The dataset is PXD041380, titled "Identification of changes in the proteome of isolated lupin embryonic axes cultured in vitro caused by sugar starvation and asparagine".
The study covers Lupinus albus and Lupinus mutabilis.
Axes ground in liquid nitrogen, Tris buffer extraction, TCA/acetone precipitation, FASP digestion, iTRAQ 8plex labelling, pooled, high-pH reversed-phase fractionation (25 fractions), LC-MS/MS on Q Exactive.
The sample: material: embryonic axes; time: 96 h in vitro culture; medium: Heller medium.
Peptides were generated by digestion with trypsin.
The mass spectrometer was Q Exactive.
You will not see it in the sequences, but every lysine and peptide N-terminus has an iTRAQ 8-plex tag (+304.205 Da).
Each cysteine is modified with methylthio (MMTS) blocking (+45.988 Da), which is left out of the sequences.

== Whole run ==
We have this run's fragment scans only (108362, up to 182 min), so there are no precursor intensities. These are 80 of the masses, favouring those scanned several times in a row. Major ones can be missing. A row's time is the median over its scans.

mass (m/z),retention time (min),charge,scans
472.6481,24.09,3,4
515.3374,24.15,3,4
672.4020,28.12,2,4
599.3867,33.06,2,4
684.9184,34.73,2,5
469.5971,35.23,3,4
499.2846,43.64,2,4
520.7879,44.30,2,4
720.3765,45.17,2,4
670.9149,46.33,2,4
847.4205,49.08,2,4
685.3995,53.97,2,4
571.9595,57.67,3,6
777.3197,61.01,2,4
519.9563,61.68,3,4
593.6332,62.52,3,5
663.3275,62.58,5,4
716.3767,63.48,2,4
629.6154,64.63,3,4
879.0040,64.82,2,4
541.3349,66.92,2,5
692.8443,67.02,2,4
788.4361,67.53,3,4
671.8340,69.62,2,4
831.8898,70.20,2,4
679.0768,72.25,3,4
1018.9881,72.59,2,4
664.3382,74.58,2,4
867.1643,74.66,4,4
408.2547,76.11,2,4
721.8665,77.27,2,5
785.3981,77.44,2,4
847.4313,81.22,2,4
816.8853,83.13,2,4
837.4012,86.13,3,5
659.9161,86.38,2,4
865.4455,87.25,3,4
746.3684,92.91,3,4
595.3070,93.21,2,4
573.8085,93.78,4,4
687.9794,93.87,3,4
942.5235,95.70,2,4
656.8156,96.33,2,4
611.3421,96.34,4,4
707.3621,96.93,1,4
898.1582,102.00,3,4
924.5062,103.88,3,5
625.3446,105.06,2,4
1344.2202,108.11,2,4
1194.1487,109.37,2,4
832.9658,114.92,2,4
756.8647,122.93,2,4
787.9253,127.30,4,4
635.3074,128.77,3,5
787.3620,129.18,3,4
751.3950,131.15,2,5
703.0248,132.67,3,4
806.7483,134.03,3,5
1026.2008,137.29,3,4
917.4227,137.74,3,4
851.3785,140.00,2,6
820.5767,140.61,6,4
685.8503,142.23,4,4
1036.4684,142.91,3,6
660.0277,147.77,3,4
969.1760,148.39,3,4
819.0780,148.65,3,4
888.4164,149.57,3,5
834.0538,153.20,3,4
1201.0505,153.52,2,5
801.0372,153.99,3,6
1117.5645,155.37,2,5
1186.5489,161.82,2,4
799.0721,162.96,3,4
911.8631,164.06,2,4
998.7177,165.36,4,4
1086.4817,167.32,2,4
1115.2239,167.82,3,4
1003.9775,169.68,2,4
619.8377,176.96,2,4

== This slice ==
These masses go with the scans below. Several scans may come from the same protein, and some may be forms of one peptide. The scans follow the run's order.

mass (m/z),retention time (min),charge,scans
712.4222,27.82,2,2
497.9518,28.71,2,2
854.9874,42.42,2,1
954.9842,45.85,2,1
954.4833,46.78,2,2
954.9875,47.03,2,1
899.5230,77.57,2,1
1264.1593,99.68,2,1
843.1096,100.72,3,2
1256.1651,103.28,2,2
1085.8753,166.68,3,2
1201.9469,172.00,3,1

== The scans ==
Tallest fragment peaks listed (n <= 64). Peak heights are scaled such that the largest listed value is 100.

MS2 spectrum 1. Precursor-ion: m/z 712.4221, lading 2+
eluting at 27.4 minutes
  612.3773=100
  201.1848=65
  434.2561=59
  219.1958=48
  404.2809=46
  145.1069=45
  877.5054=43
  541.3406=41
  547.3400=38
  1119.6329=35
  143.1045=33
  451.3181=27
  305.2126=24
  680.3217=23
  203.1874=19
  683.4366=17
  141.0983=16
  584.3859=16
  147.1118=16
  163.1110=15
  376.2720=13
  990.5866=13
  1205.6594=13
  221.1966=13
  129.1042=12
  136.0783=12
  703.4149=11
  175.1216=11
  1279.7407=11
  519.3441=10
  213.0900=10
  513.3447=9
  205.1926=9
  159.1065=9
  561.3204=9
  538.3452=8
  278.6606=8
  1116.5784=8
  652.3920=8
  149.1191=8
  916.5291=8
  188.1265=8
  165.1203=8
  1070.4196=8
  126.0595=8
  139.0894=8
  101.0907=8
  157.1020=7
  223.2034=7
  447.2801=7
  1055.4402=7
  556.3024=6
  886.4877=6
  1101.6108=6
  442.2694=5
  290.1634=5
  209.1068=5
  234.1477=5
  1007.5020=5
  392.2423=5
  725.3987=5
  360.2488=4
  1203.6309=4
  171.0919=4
Assignment: ELPQNSK
Reliability: 0.95
Protein: Putative transcription factor WD40-like family (Lalb_Chr11g0074601, A0A6A4PTV7, Lupinus albus)
Ion assignments: cleaved tag (305.21); b(1) (434.26); y(1) (451.32); a(2) (519.34); y(2) (538.35); b(2) (547.34); y(3) (652.39); parent-H2O^2 (703.41); y(5) (877.51); b(5) (886.49); y(6) (990.59)

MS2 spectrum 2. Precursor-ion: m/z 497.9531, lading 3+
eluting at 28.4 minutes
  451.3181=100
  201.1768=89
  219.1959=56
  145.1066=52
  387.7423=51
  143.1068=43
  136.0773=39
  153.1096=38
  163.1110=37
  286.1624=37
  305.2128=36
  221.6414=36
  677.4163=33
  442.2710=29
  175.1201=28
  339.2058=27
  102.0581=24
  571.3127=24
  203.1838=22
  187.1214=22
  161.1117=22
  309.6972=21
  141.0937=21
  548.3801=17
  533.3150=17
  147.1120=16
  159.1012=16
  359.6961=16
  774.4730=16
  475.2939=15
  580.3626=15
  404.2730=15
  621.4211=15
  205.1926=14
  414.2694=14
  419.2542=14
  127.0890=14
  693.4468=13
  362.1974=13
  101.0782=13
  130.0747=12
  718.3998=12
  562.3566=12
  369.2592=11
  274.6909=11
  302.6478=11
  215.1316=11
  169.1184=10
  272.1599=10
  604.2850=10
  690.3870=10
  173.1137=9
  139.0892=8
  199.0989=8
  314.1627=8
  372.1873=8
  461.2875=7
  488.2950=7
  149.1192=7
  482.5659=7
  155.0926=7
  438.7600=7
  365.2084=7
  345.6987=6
Assignment: HEFPPEK
Reliability: 0.99
Protein: Hydroxymethylglutaryl-CoA synthase (Lalb_Chr05g0225141, A0A6A4QJR4, Lupinus albus)
Ion assignments: b(1)^2 (221.64); b(2)^2 (286.16); cleaved tag (305.21); y(3)^2 (339.21); b(3)^2 (359.70); y(4)^2 (387.74); a(1) (414.27); b(1) (442.27); y(1) (451.32); y(2)-H2O (562.36); b(2) (571.31); y(2) (580.36); y(3) (677.42); a(3) (690.39); y(4) (774.47)

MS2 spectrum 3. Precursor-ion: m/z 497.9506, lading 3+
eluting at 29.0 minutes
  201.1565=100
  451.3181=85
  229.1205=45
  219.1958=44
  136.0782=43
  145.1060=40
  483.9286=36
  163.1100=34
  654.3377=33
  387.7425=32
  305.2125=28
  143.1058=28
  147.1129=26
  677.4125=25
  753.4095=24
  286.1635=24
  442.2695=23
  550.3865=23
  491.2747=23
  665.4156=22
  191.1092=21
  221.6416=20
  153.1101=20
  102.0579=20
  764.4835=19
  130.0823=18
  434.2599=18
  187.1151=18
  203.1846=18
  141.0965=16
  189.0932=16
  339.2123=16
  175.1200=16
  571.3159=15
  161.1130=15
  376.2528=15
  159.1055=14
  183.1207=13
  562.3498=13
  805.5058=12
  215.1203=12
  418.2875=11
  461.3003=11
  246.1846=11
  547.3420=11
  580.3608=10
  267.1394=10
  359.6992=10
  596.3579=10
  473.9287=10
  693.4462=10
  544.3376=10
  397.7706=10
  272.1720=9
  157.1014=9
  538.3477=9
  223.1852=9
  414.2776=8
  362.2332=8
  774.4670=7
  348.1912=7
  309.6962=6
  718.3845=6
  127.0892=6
Same precursor as scan 2. Recurring here: that scan's b(2)^2, b(3)^2, y(1), y(2), y(3), y(3)^2, y(4) and y(4)^2.
Assignment: HEFPPEK
Reliability: 0.99
Protein: Hydroxymethylglutaryl-CoA synthase (Lalb_Chr05g0225141, A0A6A4QJR4, Lupinus albus)
Ion assignments: b(1)^2 (221.64); b(2)^2 (286.16); cleaved tag (305.21); y(3)^2 (339.21); b(3)^2 (359.70); y(4)^2 (387.74); a(1) (414.28); b(1) (442.27); y(1) (451.32); y(2)-H2O (562.35); b(2) (571.32); y(2) (580.36); y(3) (677.41); b(3) (718.38); y(4) (774.47)

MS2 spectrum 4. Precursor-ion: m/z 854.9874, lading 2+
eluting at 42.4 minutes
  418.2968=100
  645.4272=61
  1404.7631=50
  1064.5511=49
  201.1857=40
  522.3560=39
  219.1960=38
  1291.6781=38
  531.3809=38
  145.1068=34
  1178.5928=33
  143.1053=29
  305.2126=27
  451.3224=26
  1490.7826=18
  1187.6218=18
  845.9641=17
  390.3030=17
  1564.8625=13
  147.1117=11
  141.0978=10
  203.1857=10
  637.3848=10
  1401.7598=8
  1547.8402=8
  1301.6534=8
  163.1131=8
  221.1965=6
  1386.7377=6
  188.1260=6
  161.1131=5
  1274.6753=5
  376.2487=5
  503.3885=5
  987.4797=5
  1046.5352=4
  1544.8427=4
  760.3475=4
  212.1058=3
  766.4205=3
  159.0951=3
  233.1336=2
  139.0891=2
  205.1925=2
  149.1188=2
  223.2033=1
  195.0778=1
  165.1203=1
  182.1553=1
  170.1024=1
Assignment: IINPNSEDAK
Reliability: 0.99
Protein: Putative proteasome endopeptidase complex (Lalb_Chr17g0343161, A0A6A5LX53, Lupinus albus)
Ion assignments: cleaved tag (305.21); a(1) (390.30); b(1) (418.30); y(1) (451.32); a(2) (503.39); y(2) (522.36); b(2) (531.38); y(3) (637.38); b(3) (645.43); y(4) (766.42); y(7)-H2O (1046.54); y(7) (1064.55); y(8) (1178.59); b(8) (1187.62); y(9) (1291.68)

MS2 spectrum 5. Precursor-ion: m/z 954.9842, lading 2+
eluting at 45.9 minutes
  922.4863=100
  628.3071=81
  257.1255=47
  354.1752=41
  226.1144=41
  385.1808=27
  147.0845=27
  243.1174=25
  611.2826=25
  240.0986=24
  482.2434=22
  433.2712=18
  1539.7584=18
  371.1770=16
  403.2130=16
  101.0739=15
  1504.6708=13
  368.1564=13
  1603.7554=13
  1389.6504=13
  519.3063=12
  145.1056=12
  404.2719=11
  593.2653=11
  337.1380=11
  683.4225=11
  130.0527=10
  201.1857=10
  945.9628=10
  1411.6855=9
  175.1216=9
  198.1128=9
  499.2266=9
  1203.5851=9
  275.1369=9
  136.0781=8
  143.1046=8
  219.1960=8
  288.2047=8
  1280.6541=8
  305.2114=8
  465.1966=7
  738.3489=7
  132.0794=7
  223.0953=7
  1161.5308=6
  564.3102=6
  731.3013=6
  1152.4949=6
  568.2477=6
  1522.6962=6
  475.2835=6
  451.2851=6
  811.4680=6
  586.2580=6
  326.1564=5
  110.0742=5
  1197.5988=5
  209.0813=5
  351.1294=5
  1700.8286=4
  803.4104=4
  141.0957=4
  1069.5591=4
Assignment: QMM(+15.99)QEEQPLQVAR picked at isotope +1
Reliability: 0.70
Protein: Putative proteasome endopeptidase complex (Lalb_Chr17g0343161, A0A6A5LX53, Lupinus albus), if the peptide is right
Ion assignments: y(1) (175.12); cleaved tag (305.21); b(1) (433.27); b(2) (564.31); y(6) (683.42); y(12)^2 (738.35); y(7) (811.47); parent-CH4SO^2 (922.49); parent-NH3^2 (945.96); y(9) (1069.56); y(10) (1197.60); y(11)-CH4SO (1280.65); y(12)-CH4SO (1411.69)

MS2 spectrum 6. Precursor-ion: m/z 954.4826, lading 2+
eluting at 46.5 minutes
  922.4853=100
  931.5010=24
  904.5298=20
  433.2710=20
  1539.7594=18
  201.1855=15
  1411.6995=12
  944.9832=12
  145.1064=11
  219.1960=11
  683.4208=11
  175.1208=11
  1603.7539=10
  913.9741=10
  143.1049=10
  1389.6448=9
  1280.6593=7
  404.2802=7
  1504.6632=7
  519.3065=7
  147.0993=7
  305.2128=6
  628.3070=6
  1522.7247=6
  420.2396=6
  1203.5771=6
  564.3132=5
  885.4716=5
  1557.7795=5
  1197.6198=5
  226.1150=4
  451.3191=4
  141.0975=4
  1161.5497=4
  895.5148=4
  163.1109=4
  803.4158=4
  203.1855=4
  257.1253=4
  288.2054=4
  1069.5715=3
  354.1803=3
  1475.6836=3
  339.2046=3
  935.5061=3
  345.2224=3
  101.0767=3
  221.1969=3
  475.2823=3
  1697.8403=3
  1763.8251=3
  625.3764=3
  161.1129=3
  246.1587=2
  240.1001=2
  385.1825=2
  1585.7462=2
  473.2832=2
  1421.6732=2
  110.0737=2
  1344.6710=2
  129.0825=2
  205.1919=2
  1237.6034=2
Assignment: QMM(+15.99)QEEQPLQVAR
Reliability: 0.90
Protein: Putative proteasome endopeptidase complex (Lalb_Chr17g0343161, A0A6A5LX53, Lupinus albus)
Ion assignments: y(1) (175.12); y(2) (246.16); cleaved tag (305.21); y(3) (345.22); b(1) (433.27); y(4) (473.28); b(2) (564.31); y(6) (683.42); parent-CH4SO^2 (922.49); y(9) (1069.57); b(7)-CH4SO (1161.55); y(10) (1197.62); y(11)-CH4SO (1280.66); y(11) (1344.67); y(12)-CH4SO (1411.70); y(12) (1475.68)

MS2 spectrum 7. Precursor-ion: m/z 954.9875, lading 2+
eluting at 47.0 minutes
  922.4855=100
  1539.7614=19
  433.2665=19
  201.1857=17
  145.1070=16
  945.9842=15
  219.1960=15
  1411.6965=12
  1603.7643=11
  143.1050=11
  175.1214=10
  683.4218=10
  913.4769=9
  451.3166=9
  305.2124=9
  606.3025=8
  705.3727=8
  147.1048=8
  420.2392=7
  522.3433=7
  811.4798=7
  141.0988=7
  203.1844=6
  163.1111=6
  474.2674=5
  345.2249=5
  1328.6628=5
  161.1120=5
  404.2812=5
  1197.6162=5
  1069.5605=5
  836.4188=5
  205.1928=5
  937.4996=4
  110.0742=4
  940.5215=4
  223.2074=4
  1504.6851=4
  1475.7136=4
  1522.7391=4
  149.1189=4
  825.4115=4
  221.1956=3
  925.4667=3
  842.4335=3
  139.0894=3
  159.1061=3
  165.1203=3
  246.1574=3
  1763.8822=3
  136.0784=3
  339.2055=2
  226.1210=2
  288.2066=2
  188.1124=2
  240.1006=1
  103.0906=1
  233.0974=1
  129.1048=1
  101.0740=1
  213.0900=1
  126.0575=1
Assignment: QM(+15.99)MQEEQPLQVAR picked at isotope +1
Reliability: 0.90
Other possibilities: QMM(+15.99)QEEQPLQVAR picked at isotope +1 (0.05)
These differ only in where the modification sits.
Protein: Putative proteasome endopeptidase complex (Lalb_Chr17g0343161, A0A6A5LX53, Lupinus albus)
Ion assignments (top candidate): y(1) (175.12); y(2) (246.16); cleaved tag (305.21); y(3) (345.22); b(1) (433.27); y(6) (683.42); y(7) (811.48); parent-CH4SO^2 (922.49); y(8) (940.52); parent-NH3^2 (945.98); y(9) (1069.56); y(10) (1197.62); y(11) (1328.66); y(12)-CH4SO (1411.70); y(12) (1475.71)

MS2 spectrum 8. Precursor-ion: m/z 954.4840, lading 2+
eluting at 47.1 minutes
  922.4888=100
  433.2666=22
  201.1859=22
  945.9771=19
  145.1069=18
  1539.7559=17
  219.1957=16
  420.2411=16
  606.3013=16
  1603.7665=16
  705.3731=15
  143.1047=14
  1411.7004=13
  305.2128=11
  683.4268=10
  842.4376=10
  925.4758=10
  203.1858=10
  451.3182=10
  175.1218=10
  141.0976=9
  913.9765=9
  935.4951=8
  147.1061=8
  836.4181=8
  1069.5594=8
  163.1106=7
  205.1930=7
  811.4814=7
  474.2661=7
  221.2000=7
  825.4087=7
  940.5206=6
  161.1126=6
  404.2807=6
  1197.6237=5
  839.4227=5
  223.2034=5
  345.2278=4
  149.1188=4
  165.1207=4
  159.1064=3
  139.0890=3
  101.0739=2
The same precursor as scan 6. A modification may sit on another residue here, which would move the fragments between the two sites. The peaks in common include that scan's b(1), y(1), y(3), y(6), y(9) and y(10).
Assignment: QM(+15.99)MQEEQPLQVAR
Reliability: 0.55
Other possibilities: QMM(+15.99)QEEQPLQVAR (0.40)
These differ only in where the modification sits.
Protein: Putative proteasome endopeptidase complex (Lalb_Chr17g0343161, A0A6A5LX53, Lupinus albus)
Ion assignments (top candidate): y(1) (175.12); cleaved tag (305.21); y(3) (345.23); b(1) (433.27); y(6) (683.43); y(7) (811.48); parent-CH4SO^2 (922.49); y(8) (940.52); parent-NH3^2 (945.98); y(9) (1069.56); y(10) (1197.62); y(12)-CH4SO (1411.70)

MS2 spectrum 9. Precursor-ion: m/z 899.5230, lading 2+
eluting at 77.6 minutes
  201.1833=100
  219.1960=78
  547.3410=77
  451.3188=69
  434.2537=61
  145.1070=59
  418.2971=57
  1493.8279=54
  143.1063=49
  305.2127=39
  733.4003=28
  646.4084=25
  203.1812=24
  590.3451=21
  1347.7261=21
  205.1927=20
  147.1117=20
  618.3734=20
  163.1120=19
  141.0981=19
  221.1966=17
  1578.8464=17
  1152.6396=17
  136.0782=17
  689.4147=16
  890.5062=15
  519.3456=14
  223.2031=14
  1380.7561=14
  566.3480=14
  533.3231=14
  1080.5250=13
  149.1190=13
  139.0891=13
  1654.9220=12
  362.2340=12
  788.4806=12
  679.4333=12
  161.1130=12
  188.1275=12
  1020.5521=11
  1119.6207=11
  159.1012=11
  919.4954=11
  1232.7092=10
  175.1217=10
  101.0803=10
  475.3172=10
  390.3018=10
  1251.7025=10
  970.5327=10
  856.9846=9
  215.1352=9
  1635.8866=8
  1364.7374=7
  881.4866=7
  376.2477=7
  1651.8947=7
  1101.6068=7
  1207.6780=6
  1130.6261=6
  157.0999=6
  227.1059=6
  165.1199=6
Assignment: LEVGSETVIDK
Reliability: 0.99
Protein: Hydroxymethylglutaryl-CoA synthase (Lalb_Chr05g0225141, A0A6A4QJR4, Lupinus albus)
Ion assignments: cleaved tag (305.21); a(1) (390.30); b(1) (418.30); y(1) (451.32); a(2) (519.35); b(2) (547.34); y(2) (566.35); b(3) (646.41); y(3) (679.43); b(6) (919.50); b(7) (1020.55); b(8)-H2O (1101.61); b(8) (1119.62); y(8) (1152.64); b(9) (1232.71); y(9) (1251.70); b(10) (1347.73); y(10) (1380.76)

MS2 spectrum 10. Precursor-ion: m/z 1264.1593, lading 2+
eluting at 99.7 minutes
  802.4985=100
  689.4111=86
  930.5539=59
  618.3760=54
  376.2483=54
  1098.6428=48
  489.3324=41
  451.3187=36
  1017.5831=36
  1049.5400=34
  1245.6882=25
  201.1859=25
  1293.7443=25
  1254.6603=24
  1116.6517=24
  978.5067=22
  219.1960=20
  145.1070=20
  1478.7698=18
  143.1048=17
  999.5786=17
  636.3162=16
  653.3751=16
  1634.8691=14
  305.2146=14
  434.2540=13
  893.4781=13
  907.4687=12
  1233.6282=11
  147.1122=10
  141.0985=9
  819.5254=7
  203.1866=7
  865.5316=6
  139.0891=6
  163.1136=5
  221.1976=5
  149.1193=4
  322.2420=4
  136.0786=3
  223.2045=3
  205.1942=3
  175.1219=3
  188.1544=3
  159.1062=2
Assignment: ESDTGLAAPSQWDLVSDK
Reliability: 0.99
Protein: Putative proteasome endopeptidase complex (Lalb_Chr17g0343161, A0A6A5LX53, Lupinus albus)
Ion assignments: cleaved tag (305.21); b(1) (434.25); y(1) (451.32); b(3) (636.32); y(3) (653.38); y(5) (865.53); b(6) (907.47); b(7) (978.51); b(8) (1049.54); b(10) (1233.63); y(10) (1478.77)

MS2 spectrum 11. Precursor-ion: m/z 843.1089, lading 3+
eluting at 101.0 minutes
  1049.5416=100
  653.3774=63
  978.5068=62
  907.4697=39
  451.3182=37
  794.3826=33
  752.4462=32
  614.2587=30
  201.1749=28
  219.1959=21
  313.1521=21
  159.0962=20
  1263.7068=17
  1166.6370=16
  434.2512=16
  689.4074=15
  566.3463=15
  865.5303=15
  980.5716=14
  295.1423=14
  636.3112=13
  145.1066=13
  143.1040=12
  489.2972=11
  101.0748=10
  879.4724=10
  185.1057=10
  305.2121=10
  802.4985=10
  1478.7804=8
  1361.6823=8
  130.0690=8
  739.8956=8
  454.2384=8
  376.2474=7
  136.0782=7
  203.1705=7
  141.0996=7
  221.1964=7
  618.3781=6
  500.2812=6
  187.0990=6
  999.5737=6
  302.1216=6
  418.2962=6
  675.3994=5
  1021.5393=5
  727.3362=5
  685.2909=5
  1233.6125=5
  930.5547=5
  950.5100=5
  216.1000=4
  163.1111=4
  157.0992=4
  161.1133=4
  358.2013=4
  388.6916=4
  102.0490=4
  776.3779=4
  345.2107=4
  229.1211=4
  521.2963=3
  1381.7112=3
Same neutral mass as scan 10, in a different charge state. Recurring here: that scan's b(3), b(6), b(7), b(8), y(1), y(3), y(5) and y(10).
Assignment: ESDTGLAAPSQWDLVSDK
Reliability: 0.99
Protein: Putative proteasome endopeptidase complex (Lalb_Chr17g0343161, A0A6A5LX53, Lupinus albus)
Ion assignments: internal-SQ (216.10); internal-PSQ-H2O (295.14); cleaved tag (305.21); internal-PSQ (313.15); b(1) (434.25); y(1) (451.32); y(2) (566.35); internal-PSQWD (614.26); b(3) (636.31); y(3) (653.38); internal-PSQWDL (727.34); y(10)^2 (739.90); y(4) (752.45); b(5)-H2O (776.38); b(5) (794.38); y(5) (865.53); a(6) (879.47); b(6) (907.47); a(7) (950.51); b(7) (978.51); b(8) (1049.54); y(7) (1166.64); b(11) (1361.68); y(10) (1478.78)

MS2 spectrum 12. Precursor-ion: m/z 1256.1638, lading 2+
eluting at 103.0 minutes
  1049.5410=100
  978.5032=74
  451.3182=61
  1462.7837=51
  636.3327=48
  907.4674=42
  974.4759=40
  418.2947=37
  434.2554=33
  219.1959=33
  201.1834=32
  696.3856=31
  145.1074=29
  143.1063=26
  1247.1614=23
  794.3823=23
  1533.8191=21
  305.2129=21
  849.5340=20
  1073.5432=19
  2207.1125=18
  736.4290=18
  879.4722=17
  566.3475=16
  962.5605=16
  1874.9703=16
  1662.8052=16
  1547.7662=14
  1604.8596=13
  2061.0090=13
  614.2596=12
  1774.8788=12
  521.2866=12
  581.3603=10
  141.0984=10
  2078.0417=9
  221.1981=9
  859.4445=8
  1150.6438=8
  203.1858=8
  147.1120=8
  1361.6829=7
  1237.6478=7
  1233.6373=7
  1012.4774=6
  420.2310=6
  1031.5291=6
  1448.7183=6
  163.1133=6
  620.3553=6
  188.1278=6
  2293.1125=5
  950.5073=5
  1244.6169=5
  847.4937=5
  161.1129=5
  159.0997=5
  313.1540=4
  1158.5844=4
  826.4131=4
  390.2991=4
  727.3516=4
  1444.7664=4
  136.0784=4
Assignment: ESDTGLAAPSQWDLVADK
Reliability: 0.99
Protein: a variant or close relative of Putative proteasome endopeptidase complex (Lalb_Chr17g0343161, A0A6A5LX53, Lupinus albus)
Ion assignments: cleaved tag (305.21); b(1) (434.26); y(1) (451.32); b(2) (521.29); y(2) (566.35); internal-PSQWD (614.26); y(3)-NH3 (620.36); b(5) (794.38); y(5) (849.53); y(14)-NH3^2 (879.47); b(6) (907.47); a(7) (950.51); b(7) (978.50); b(8)-H2O (1031.53); b(8) (1049.54); y(7) (1150.64); b(10) (1233.64); parent-H2O^2 (1247.16); b(11) (1361.68); y(10)-H2O (1444.77); y(10) (1462.78); y(11) (1533.82); b(12) (1547.77); y(12) (1604.86); b(13) (1662.81); b(17) (2061.01)

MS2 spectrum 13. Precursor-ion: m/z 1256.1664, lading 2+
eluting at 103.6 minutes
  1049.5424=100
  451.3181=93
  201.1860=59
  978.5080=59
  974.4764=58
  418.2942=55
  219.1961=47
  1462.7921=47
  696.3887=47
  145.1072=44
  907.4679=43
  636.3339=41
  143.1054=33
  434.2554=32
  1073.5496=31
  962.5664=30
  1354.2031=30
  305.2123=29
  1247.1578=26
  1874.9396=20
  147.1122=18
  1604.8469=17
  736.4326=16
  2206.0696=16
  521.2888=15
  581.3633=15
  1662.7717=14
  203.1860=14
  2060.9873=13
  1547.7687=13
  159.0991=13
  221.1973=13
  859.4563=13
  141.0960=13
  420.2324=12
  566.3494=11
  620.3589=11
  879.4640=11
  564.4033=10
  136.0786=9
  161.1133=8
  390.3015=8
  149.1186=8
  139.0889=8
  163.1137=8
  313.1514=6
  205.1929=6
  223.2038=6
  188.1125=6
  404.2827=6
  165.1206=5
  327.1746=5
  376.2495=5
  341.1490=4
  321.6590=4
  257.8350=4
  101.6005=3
The same precursor as scan 12. The peaks in common include scan 12's b(8), b(12), b(13), b(17), y(1), y(2), y(10) and y(12).
Assignment: ESDTGLAAPSQWDLVADK
Reliability: 0.99
Protein: a variant or close relative of Putative proteasome endopeptidase complex (Lalb_Chr17g0343161, A0A6A5LX53, Lupinus albus)
Ion assignments: cleaved tag (305.21); internal-PSQ (313.15); b(1) (434.26); y(1) (451.32); b(2) (521.29); y(2) (566.35); y(3)-NH3 (620.36); y(14)-NH3^2 (879.46); b(6) (907.47); b(7) (978.51); b(8) (1049.54); parent-H2O^2 (1247.16); y(10) (1462.79); b(12) (1547.77); y(12) (1604.85); b(13) (1662.77); b(15) (1874.94); b(17) (2060.99)

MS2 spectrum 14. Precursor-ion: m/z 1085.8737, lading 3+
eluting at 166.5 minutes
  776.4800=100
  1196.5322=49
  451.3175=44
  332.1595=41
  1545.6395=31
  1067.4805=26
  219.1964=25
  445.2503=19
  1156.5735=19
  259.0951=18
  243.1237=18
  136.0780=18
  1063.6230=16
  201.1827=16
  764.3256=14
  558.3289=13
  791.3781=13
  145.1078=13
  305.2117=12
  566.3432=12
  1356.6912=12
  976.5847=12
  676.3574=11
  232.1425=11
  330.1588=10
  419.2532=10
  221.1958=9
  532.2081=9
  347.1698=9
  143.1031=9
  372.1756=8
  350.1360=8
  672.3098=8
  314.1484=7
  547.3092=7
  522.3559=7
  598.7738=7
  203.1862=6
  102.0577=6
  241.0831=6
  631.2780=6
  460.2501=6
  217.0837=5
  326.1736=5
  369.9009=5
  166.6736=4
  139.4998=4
Assignment: NQEDFEEFSDIEELYSSLPLDK
Reliability: 0.99
Protein: Putative CCR4-NOT complex, subunit 3/ 5 protein (Lalb_Chr06g0173911, A0A6A4QDY6, Lupinus albus)
Ion assignments: imm Y (136.08); cleaved tag (305.21); internal-IEE (372.18); b(1) (419.25); y(1) (451.32); b(2) (547.31); y(2) (566.34); b(3) (676.36); y(4) (776.48); b(4) (791.38); y(6) (976.58); y(7) (1063.62); b(6) (1067.48); b(7) (1196.53); b(10) (1545.64)

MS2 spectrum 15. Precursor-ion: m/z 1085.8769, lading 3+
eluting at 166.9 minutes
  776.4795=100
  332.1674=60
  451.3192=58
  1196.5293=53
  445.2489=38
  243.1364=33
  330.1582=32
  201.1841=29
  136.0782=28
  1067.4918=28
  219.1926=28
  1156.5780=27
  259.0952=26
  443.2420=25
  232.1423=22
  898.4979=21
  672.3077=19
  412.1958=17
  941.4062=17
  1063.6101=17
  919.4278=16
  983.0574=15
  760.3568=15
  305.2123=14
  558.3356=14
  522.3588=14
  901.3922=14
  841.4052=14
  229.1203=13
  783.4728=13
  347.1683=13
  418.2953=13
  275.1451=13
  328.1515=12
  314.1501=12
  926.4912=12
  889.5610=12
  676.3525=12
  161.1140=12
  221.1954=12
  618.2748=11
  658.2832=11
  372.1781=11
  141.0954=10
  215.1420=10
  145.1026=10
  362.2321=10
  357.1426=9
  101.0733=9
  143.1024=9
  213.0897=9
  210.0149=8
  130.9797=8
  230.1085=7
The same precursor as scan 14 and at about the same time. Shared peaks include scan 14's b(3), b(6), b(7), y(1), y(4) and y(7).
Assignment: NQEDFEEFSDIEELYSSLPLDK
Reliability: 0.90
Protein: Putative CCR4-NOT complex, subunit 3/ 5 protein (Lalb_Chr06g0173911, A0A6A4QDY6, Lupinus albus)
Ion assignments: imm Y (136.08); cleaved tag (305.21); y(1) (451.32); b(3) (676.35); y(4) (776.48); y(5) (889.56); y(7) (1063.61); b(6) (1067.49); b(7) (1196.53)

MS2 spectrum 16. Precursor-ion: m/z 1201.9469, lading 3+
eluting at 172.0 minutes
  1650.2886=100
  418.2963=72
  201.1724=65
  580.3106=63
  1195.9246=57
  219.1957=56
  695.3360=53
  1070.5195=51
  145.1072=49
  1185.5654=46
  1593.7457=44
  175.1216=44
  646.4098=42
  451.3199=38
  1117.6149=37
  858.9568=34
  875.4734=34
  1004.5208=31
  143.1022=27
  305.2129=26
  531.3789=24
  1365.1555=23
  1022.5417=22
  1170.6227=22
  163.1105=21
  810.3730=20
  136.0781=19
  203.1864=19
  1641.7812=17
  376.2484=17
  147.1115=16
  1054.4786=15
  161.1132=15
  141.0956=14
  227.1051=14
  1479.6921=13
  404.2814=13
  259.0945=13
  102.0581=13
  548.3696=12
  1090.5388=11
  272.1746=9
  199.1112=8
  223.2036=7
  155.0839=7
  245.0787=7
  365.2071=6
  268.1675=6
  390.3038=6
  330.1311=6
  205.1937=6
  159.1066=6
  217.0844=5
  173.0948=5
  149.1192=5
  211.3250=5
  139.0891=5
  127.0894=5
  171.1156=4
Assignment: LLDNDELSPEEVNDVKDFLDDYIER
Reliability: 0.99
Protein: Putative CCR4-NOT complex, subunit 3/ 5 protein (Lalb_Chr06g0173911, A0A6A4QDY6, Lupinus albus)
Ion assignments: imm Y (136.08); y(1) (175.12); internal-DE (245.08); internal-EE (259.09); cleaved tag (305.21); a(1) (390.30); b(1) (418.30); b(2) (531.38); y(4) (580.31); b(3) (646.41); y(5) (695.34); y(6) (810.37); y(11)^2 (858.96); b(5) (875.47); b(6) (1004.52); y(8) (1070.52); b(7) (1117.61); y(9) (1185.57); parent-H2O^3 (1195.92); y(20)^2 (1365.16); y(22)^2 (1479.69); y(24)^2 (1593.75)

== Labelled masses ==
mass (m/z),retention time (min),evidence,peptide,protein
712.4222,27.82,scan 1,ELPQNSK,Putative transcription factor WD40-like family (A0A6A4PTV7)
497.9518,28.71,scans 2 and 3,HEFPPEK,Hydroxymethylglutaryl-CoA synthase (A0A6A4QJR4)
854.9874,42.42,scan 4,IINPNSEDAK,Putative proteasome endopeptidase complex (A0A6A5LX53)
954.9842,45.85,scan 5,QMM(+15.99)QEEQPLQVAR picked at isotope +1 (uncertain),"Putative proteasome endopeptidase complex (A0A6A5LX53), if the peptide is right"
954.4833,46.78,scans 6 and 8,QMM(+15.99)QEEQPLQVAR,Putative proteasome endopeptidase complex (A0A6A5LX53)
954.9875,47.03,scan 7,QM(+15.99)MQEEQPLQVAR picked at isotope +1 (site uncertain),Putative proteasome endopeptidase complex (A0A6A5LX53)
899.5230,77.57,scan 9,LEVGSETVIDK,Hydroxymethylglutaryl-CoA synthase (A0A6A4QJR4)
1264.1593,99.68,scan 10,ESDTGLAAPSQWDLVSDK,Putative proteasome endopeptidase complex (A0A6A5LX53)
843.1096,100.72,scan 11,ESDTGLAAPSQWDLVSDK,Putative proteasome endopeptidase complex (A0A6A5LX53)
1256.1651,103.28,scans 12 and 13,ESDTGLAAPSQWDLVADK,a variant or close relative of Putative proteasome endopeptidase complex (A0A6A5LX53)
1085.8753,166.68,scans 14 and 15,NQEDFEEFSDIEELYSSLPLDK,"Putative CCR4-NOT complex, subunit 3/ 5 protein (A0A6A4QDY6)"
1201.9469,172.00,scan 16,LLDNDELSPEEVNDVKDFLDDYIER,"Putative CCR4-NOT complex, subunit 3/ 5 protein (A0A6A4QDY6)"

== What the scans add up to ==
- Scans 2, 3 and 9: 2 peptides of Hydroxymethylglutaryl-CoA synthase (Lalb_Chr05g0225141, A0A6A4QJR4, Lupinus albus). These scans cover residues 78-88 and 396-402 of its 467 residues.
- Scans 4, 6, 7, 8, 10, 11, 12 and 13: 4 peptides of Putative proteasome endopeptidase complex (Lalb_Chr17g0343161, A0A6A5LX53, Lupinus albus) or of its close relatives. Scan 5 may belong here too.
- Scans 14, 15 and 16: 2 peptides of Putative CCR4-NOT complex, subunit 3/ 5 protein (Lalb_Chr06g0173911, A0A6A4QDY6, Lupinus albus). These scans cover residues 191-237 of its 890 residues.